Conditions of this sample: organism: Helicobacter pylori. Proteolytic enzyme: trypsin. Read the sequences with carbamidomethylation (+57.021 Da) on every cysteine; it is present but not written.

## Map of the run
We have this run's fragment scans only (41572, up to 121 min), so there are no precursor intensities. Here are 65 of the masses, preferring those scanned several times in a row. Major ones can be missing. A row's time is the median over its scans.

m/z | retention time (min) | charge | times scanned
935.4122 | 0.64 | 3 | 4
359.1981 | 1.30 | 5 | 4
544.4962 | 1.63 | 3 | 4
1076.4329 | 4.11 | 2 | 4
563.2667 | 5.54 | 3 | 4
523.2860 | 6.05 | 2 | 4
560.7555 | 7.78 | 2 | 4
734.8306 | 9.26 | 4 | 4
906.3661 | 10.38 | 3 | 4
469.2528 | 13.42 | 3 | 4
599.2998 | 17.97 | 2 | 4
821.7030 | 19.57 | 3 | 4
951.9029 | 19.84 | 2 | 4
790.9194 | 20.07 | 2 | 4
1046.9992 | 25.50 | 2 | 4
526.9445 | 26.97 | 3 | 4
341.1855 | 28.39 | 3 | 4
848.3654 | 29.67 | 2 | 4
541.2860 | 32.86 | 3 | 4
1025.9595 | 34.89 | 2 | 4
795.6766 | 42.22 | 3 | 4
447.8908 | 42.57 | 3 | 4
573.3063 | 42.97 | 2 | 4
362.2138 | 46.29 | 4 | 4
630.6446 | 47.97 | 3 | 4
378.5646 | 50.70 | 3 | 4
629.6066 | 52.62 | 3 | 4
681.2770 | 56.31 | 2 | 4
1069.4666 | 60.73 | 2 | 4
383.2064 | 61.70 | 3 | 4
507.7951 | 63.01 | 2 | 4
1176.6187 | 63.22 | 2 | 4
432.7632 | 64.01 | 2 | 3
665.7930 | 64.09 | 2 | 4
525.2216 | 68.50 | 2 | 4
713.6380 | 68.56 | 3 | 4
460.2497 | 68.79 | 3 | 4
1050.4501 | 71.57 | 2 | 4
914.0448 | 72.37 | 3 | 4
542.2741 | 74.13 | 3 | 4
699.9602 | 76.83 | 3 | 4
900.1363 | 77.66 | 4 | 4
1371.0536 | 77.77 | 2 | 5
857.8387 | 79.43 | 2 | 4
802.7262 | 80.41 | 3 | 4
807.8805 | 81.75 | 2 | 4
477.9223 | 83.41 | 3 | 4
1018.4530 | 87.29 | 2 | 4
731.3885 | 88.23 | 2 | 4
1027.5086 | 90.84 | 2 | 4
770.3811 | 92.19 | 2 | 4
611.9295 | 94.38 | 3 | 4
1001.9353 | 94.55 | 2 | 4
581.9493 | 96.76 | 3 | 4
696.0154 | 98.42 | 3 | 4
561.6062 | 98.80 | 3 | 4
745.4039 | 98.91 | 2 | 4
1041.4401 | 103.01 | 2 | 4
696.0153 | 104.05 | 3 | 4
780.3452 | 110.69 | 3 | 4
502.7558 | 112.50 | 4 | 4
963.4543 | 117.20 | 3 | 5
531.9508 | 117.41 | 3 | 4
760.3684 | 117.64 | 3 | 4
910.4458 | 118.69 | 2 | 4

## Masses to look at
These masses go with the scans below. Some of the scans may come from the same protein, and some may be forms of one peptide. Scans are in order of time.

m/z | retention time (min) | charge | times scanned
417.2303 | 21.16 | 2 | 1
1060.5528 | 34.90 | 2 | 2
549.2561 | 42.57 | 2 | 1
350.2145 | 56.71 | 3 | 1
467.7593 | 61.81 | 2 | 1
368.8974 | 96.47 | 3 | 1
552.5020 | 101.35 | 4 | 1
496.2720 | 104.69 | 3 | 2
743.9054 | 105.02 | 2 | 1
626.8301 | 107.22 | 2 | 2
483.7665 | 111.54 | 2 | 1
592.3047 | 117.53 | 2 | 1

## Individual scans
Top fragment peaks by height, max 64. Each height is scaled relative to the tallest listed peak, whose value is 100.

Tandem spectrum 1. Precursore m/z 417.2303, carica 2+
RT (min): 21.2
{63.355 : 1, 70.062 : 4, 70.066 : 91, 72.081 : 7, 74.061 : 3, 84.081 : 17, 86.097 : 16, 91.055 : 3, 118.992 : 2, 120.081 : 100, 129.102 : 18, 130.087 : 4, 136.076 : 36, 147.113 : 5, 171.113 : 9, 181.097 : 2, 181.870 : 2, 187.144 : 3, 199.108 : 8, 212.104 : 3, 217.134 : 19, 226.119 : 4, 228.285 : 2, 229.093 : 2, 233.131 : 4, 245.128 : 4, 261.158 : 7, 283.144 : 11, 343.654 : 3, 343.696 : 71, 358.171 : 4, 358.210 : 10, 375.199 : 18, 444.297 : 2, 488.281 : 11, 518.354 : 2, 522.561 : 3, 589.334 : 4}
Leading candidate: FPTINNK (0.50) / FPTLNNK (0.50)
Leucine and isoleucine cannot be told apart here.
Protein: Outer membrane protein (F7218_01095, A0A7K1NYL6)
Interpreted peaks, taking the likeliest candidate: P immonium at 70.066; T immonium at 74.061; K-17 immonium at 84.081; L/I immonium at 86.097; F immonium at 120.081; y1-18 at 129.102; y1-17 at 130.087; y1 at 147.113; int PT-28 at 171.113; int PT-18 at 181.097; int PT at 199.108; a2 at 217.134; int NN at 229.093; b2 at 245.128; y2 at 261.158; y6^2 at 343.696; y3-17 at 358.171; y3 at 375.199; y4 at 488.281; y5 at 589.334

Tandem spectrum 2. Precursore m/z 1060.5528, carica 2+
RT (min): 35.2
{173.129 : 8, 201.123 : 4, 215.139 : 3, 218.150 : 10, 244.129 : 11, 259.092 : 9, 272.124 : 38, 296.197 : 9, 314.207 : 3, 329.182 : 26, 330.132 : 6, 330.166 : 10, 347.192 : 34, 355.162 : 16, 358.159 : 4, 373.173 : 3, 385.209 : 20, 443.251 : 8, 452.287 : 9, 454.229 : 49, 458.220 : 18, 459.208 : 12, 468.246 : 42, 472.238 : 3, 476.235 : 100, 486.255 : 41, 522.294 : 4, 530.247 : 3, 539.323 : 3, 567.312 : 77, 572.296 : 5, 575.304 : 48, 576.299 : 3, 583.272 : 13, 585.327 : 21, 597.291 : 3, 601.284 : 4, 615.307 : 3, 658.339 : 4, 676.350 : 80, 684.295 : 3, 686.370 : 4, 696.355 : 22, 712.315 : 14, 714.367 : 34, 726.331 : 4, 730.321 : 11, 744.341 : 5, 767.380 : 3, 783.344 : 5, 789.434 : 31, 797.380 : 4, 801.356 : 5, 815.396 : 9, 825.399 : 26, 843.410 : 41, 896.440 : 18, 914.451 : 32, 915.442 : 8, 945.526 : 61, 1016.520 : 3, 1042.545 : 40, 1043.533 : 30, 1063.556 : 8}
Leading candidate: no reliable match

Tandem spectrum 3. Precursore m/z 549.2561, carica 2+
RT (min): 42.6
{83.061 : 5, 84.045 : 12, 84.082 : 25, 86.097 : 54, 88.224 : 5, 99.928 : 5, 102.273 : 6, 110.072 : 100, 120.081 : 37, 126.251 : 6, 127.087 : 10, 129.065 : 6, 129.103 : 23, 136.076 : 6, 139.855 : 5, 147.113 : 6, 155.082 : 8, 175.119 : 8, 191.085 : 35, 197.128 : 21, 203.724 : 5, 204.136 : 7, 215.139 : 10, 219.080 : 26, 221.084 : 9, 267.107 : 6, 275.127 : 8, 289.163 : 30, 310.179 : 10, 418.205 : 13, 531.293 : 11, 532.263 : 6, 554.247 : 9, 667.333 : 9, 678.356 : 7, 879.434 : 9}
Leading candidate: M[+15.9949]ASNFLENR (0.99)
Protein: M23 family metallopeptidase (HG562_02210, A0AAE7P6E0)
Interpreted peaks: E-18 immonium at 84.045; L/I immonium at 86.097; F immonium at 120.081; b2-64 at 155.082; y1 at 175.119; a2 at 191.085; b2 at 219.080; y2 at 289.163; y3 at 418.205; y4 at 531.293; y5 at 678.356; y7 at 879.434

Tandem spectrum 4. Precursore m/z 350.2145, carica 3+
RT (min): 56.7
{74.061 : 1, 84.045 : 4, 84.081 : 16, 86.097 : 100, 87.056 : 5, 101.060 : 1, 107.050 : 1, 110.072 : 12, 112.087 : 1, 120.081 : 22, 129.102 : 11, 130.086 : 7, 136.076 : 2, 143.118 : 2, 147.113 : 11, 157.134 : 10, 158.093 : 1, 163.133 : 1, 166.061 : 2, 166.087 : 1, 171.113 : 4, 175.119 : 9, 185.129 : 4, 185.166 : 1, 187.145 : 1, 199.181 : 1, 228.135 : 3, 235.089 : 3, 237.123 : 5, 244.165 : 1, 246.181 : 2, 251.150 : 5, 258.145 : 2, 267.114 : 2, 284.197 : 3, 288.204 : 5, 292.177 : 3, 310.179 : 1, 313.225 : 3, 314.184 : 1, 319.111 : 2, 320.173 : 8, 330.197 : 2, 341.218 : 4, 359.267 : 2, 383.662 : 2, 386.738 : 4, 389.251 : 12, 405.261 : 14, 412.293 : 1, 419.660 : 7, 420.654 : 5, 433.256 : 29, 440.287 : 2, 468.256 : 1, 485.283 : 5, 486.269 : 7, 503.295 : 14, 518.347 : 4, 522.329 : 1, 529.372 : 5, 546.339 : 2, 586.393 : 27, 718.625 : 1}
Leading candidate: RYLINTLR (0.99)
Protein: GTPase Der (der, O25505)
Interpreted peaks: T immonium at 74.061; L/I immonium at 86.097; N immonium at 87.056; R-17 immonium at 112.087; Y immonium at 136.076; y1-17 at 158.093; y1 at 175.119; int IN at 228.135; y2 at 288.204; a2 at 292.177; b2 at 320.173; int LIN at 341.218; y3 at 389.251; a3 at 405.261; b3 at 433.256; y4-18 at 485.283; y4-17 at 486.269; y4 at 503.295; a4 at 518.347; b4 at 546.339

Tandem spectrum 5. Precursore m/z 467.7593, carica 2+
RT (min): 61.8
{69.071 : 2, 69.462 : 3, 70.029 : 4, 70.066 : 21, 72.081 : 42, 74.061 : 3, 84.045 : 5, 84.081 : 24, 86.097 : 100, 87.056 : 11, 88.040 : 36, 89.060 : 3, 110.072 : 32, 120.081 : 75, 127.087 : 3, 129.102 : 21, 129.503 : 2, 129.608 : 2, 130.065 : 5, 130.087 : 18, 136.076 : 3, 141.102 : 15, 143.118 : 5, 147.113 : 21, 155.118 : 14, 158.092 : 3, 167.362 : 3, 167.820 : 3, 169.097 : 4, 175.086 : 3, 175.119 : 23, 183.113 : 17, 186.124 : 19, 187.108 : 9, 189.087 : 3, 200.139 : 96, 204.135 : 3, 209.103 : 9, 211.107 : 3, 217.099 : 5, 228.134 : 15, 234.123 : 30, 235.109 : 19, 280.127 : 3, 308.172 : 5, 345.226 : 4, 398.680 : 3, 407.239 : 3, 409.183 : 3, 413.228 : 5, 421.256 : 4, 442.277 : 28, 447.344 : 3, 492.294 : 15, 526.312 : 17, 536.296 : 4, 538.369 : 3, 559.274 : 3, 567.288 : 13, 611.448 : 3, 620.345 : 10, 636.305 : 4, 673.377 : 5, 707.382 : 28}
Leading candidate: NLSQAFVR (0.95)
Protein: M23 family metallopeptidase (HG562_02210, A0AAE7P6E0)
Interpreted peaks: V immonium at 72.081; Q-17 immonium at 84.045; L/I immonium at 86.097; a1 at 87.056; F immonium at 120.081; y1-17 at 158.092; y1 at 175.119; a2 at 200.139; b2-17 at 211.107; b2 at 228.134; y3 at 421.256; y4 at 492.294; y6 at 707.382

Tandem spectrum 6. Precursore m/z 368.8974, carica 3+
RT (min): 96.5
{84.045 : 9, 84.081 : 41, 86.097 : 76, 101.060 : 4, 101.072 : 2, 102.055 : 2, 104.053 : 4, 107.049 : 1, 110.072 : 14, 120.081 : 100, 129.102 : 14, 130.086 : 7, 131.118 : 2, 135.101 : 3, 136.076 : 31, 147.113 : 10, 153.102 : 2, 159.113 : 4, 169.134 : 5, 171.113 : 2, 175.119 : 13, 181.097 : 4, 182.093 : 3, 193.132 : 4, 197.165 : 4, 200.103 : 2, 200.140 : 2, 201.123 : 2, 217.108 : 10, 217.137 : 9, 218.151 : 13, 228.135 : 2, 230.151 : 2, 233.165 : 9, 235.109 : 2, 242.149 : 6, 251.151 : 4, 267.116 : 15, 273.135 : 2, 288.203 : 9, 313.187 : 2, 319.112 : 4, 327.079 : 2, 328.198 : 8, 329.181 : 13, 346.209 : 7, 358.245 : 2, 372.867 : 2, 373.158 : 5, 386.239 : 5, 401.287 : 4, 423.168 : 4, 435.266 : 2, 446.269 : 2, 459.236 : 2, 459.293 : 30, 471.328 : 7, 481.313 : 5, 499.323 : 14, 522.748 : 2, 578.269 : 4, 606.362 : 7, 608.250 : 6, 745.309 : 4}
Leading candidate: KIGSLFLQAK (0.99)
Protein: UDP-N-acetylglucosamine--N-acetylmuramyl-(pentapeptide) pyrophosphoryl-undecaprenol N-acetylglucosamine transferase (murG, A0AAW8XH27)
Interpreted peaks: Q-17 immonium at 84.045; K-17 immonium at 84.081; L/I immonium at 86.097; Q immonium at 101.072; F immonium at 120.081; y1-18 at 129.102; y1-17 at 130.086; y1 at 147.113; int IG at 171.113; int QA at 200.103; y2-18 at 200.140; y2-17 at 201.123; y2 at 218.151; y4^2 at 230.151; int LQ at 242.149; int LQA at 313.187; y3-18 at 328.198; y3-17 at 329.181; y3 at 346.209; a4 at 358.245; b4 at 386.239; b8-18^2 at 435.266; y4 at 459.293; a5 at 471.328; b5-18 at 481.313; b5 at 499.323; y5 at 606.362

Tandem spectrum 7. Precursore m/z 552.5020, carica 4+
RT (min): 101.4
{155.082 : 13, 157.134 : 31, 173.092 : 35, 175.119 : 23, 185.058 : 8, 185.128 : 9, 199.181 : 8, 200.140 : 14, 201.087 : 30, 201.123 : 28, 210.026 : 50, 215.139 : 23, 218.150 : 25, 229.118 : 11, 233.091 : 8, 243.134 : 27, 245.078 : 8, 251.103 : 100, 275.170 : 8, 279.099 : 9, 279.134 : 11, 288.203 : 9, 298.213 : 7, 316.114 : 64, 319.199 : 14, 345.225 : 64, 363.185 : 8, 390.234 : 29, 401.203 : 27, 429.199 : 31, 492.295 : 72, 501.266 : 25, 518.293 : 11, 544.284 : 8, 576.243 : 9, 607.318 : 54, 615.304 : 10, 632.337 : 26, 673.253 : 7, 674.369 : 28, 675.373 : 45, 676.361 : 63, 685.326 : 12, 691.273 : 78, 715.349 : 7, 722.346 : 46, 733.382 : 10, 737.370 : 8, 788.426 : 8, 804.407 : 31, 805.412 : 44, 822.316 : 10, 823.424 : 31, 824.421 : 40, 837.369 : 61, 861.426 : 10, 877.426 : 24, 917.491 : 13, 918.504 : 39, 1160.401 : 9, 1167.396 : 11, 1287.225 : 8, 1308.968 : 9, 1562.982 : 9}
Leading candidate: not identified

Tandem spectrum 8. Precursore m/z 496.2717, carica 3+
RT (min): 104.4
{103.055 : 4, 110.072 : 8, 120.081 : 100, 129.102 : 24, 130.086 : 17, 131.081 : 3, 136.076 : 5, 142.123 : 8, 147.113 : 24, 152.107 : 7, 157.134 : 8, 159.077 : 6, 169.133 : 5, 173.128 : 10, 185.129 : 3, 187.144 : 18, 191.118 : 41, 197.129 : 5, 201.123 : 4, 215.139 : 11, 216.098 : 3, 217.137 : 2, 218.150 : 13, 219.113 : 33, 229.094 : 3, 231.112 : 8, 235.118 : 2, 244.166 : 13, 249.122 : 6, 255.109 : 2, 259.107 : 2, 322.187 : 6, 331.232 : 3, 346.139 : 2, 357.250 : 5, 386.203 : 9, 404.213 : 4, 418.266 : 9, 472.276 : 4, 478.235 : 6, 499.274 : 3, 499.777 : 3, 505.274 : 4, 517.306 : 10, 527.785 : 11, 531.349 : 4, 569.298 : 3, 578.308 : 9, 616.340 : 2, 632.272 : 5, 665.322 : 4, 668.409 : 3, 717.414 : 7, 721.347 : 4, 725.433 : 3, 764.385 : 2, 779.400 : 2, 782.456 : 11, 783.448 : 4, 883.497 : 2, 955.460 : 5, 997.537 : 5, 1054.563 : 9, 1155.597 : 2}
Leading candidate: FALTGGGTGGHLSIAK (0.99)
Protein: UDP-N-acetylglucosamine--N-acetylmuramyl-(pentapeptide) pyrophosphoryl-undecaprenol N-acetylglucosamine transferase (murG, A0AAW8XH27)
Interpreted peaks: H immonium at 110.072; F immonium at 120.081; y1-18 at 129.102; y1-17 at 130.086; int TG-28 at 131.081; y1 at 147.113; int AL-28 at 157.134; int TG at 159.077; int AL at 185.129; int LT-28 at 187.144; a2 at 191.118; int LT-18 at 197.129; y2-17 at 201.123; int LT at 215.139; int TGG at 216.098; y2 at 218.150; b2 at 219.113; y3 at 331.232; y4 at 418.266; y11^2 at 499.274; y11^2 13C at 499.777; y12^2 at 527.785; y5 at 531.349; y13-18^2 at 569.298; y13^2 at 578.308; y6 at 668.409; y7 at 725.433; y8 at 782.456; y9 at 883.497; y11 at 997.537; y12 at 1054.563

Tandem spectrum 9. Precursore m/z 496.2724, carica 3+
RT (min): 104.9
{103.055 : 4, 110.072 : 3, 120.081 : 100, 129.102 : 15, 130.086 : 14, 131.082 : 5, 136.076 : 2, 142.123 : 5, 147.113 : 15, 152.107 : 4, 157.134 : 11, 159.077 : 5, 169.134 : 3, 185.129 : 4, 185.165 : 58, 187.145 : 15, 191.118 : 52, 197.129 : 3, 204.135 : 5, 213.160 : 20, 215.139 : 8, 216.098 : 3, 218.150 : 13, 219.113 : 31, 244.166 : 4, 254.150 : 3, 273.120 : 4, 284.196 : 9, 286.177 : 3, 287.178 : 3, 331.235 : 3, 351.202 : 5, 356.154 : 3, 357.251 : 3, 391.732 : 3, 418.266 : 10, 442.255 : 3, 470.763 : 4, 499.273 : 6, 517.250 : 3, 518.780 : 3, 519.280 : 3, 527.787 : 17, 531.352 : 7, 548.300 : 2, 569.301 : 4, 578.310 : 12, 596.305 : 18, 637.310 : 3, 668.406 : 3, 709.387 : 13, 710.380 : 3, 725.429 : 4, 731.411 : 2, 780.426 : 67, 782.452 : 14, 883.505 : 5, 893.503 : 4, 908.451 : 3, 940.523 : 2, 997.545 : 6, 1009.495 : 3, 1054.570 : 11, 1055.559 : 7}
The same precursor as scan 8. Shared peaks include that scan's y7, y8, y9, y11, y11^2, y12, y12^2 and y13^2.
Leading candidate: FALTGGGTGGHLSIAK (0.99)
Protein: UDP-N-acetylglucosamine--N-acetylmuramyl-(pentapeptide) pyrophosphoryl-undecaprenol N-acetylglucosamine transferase (murG, A0AAW8XH27)
Interpreted peaks: H immonium at 110.072; F immonium at 120.081; y1-18 at 129.102; y1-17 at 130.086; int TG-28 at 131.082; y1 at 147.113; int AL-28 at 157.134; int TG at 159.077; int AL at 185.129; int LT-28 at 187.145; a2 at 191.118; int LT-18 at 197.129; int LT at 215.139; int TGG at 216.098; y2 at 218.150; b2 at 219.113; int TGGG at 273.120; int ALT at 286.177; y3 at 331.235; y8^2 at 391.732; y4 at 418.266; y9^2 at 442.255; y10^2 at 470.763; y11^2 at 499.273; y12-18^2 at 518.780; y12-18^2 13C at 519.280; y12^2 at 527.787; y5 at 531.352; y13-18^2 at 569.301; y13^2 at 578.310; y6 at 668.406; y7 at 725.429; y8 at 782.452; y9 at 883.505; y10 at 940.523; y11 at 997.545; y12 at 1054.570

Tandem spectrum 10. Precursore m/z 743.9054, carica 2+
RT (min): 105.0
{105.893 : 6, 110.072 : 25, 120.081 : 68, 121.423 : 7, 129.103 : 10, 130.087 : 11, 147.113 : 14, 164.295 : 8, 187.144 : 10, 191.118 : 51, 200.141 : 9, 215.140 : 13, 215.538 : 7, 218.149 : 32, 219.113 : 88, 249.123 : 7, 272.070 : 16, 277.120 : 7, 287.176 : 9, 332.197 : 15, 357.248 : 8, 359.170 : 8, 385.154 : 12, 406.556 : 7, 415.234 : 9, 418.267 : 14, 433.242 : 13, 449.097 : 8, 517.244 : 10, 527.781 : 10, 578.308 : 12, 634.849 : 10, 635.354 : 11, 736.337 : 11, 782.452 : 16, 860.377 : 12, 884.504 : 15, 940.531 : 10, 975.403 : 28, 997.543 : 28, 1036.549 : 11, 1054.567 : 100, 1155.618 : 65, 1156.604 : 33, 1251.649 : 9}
Same neutral mass as scan 9, at another charge and at about the same time. Recurring here: scan 9's y2, y4, y8, y10, y11, y12, y12^2 and y13^2.
Leading candidate: FALTGGGTGGHLSIAK (0.99)
Protein: UDP-N-acetylglucosamine--N-acetylmuramyl-(pentapeptide) pyrophosphoryl-undecaprenol N-acetylglucosamine transferase (murG, A0AAW8XH27)
Interpreted peaks: H immonium at 110.072; F immonium at 120.081; y1-18 at 129.103; y1-17 at 130.087; y1 at 147.113; int LT-28 at 187.144; a2 at 191.118; y2-18 at 200.141; int LT at 215.140; y2 at 218.149; b2 at 219.113; b3 at 332.197; b4-18 at 415.234; y4 at 418.267; b4 at 433.242; y12^2 at 527.781; y13^2 at 578.308; y14^2 at 634.849; y14^2 13C at 635.354; y8 at 782.452; y10 at 940.531; y11 at 997.543; y12-18 at 1036.549; y12 at 1054.567; y13 at 1155.618; b14-18 at 1251.649

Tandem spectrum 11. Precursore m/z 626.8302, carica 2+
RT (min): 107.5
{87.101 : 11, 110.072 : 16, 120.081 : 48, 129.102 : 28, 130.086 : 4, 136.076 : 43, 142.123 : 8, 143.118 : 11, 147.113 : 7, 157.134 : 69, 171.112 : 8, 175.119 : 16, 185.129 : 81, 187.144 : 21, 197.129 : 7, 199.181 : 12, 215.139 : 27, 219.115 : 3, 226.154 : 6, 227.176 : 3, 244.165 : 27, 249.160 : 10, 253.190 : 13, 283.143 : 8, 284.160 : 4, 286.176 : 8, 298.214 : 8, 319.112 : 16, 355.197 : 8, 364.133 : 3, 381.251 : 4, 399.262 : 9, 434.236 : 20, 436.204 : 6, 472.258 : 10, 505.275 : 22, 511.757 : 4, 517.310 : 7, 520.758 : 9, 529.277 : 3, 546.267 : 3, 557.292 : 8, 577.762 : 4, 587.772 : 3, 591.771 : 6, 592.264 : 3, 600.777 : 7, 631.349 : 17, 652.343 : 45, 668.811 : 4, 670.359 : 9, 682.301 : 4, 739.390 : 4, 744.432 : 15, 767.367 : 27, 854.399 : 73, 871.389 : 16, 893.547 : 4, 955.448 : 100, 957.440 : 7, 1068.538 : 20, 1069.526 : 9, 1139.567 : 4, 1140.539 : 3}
Leading candidate: IAITSDFAGTTR (0.99)
Protein: GTPase Der (der, O25505)
Interpreted peaks: F immonium at 120.081; a2 at 157.134; y1 at 175.119; b2 at 185.129; int IT-28 at 187.144; int IT-18 at 197.129; int IT at 215.139; int FA at 219.115; int AIT at 286.176; b3 at 298.214; b4-18 at 381.251; b4 at 399.262; y4 at 434.236; y5 at 505.275; y6 at 652.343; y7 at 767.367; y8 at 854.399; y9 at 955.448; y10 at 1068.538; y11 at 1139.567

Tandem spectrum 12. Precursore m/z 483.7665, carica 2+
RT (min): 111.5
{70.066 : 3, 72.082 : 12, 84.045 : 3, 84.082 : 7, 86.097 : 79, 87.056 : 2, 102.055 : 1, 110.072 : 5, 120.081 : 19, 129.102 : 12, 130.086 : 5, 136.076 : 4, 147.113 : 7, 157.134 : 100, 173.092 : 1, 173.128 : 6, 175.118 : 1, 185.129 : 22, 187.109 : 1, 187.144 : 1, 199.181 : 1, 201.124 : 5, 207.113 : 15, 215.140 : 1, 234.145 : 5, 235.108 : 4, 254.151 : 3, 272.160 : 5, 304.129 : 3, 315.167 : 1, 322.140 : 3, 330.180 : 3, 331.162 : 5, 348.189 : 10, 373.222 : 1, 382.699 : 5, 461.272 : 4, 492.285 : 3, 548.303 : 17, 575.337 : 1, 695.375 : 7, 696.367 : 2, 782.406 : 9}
Leading candidate: ALSFSLNSK (0.98)
Protein: M23 family metallopeptidase (HG562_02210, A0AAE7P6E0)
Interpreted peaks: K-17 immonium at 84.082; L/I immonium at 86.097; N immonium at 87.056; F immonium at 120.081; y1-18 at 129.102; y1-17 at 130.086; y1 at 147.113; a2 at 157.134; int LS-28 at 173.128; b2 at 185.129; int LS at 201.124; int SF-28 at 207.113; y2 at 234.145; int SF at 235.108; b3-18 at 254.151; b3 at 272.160; int SFS-18 at 304.129; int SLN at 315.167; int SFS at 322.140; y3-18 at 330.180; y3-17 at 331.162; y3 at 348.189; y7-18^2 at 382.699; y4 at 461.272; y5 at 548.303; y6 at 695.375; y7 at 782.406

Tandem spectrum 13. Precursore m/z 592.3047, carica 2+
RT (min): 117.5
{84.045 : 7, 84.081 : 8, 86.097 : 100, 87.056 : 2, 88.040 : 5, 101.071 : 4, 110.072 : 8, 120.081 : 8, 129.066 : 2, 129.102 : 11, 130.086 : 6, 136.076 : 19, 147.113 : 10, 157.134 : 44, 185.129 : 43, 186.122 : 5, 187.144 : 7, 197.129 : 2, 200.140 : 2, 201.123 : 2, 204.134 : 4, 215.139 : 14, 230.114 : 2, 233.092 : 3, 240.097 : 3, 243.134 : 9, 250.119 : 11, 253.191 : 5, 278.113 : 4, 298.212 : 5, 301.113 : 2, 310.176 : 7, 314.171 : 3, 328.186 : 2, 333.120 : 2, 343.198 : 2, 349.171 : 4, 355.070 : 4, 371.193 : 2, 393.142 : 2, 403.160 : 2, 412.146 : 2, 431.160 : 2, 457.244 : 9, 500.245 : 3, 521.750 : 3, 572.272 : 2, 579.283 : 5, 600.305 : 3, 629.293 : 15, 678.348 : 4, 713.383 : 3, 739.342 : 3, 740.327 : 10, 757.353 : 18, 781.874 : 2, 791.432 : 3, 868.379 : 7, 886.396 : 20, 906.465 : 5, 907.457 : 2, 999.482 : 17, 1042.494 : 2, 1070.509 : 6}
Leading candidate: IALEQGDFYK (0.99)
Protein: a variant or close relative of M23 family metallopeptidase (HG562_02210, A0AAE7P6E0)
Interpreted peaks: E-18 immonium at 84.045; K-17 immonium at 84.081; L/I immonium at 86.097; D immonium at 88.040; Q immonium at 101.071; F immonium at 120.081; y1-18 at 129.102; y1-17 at 130.086; Y immonium at 136.076; y1 at 147.113; a2 at 157.134; b2 at 185.129; int LE-28 at 215.139; int LE at 243.134; b3 at 298.212; int QGD at 301.113; y2 at 310.176; int ALE at 314.171; int LEQ at 371.193; y3 at 457.244; y8^2 at 500.245; y4 at 572.272; y5 at 629.293; y6-18 at 739.342; y6-17 at 740.327; y6 at 757.353; y7-18 at 868.379; y7 at 886.396; y8 at 999.482; y9 at 1070.509
Likely interfering peptide: NYDLVMVSDK [z=2] - b2 at 278.113; y3 at 349.171; b3 at 393.142; y5 at 579.283; y6 at 678.348; y7 at 791.432; y8 at 906.465

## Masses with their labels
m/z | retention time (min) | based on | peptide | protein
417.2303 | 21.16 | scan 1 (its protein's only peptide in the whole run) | FPTINNK (I or L uncertain) | Outer membrane protein (A0A7K1NYL6) (rests on one peptide)
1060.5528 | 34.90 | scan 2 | no label | -
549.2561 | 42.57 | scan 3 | M[+15.9949]ASNFLENR | M23 family metallopeptidase (A0AAE7P6E0)
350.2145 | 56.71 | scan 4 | RYLINTLR | der
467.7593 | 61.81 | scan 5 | NLSQAFVR | M23 family metallopeptidase (A0AAE7P6E0)
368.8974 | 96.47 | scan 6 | KIGSLFLQAK | murG
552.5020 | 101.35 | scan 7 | no label | -
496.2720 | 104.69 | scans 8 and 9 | FALTGGGTGGHLSIAK | murG
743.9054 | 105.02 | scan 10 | FALTGGGTGGHLSIAK | murG
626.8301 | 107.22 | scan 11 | IAITSDFAGTTR | der
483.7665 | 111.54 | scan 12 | ALSFSLNSK | M23 family metallopeptidase (A0AAE7P6E0)
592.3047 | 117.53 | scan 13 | IALEQGDFYK | a variant or close relative of M23 family metallopeptidase (A0AAE7P6E0)

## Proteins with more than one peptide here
- Scans 3, 5, 12 and 13: 4 peptides of M23 family metallopeptidase (HG562_02210, A0AAE7P6E0) or of its close relatives.
- Scans 4 and 11: 2 peptides of GTPase Der (der, O25505). These scans cover residues 33-44 and 428-435 of its 458 residues.
- Scans 6, 8, 9 and 10: 2 peptides of UDP-N-acetylglucosamine--N-acetylmuramyl-(pentapeptide) pyrophosphoryl-undecaprenol N-acetylglucosamine transferase (murG, A0AAW8XH27). These scans cover residues 3-18 and 70-79 of its 353 residues.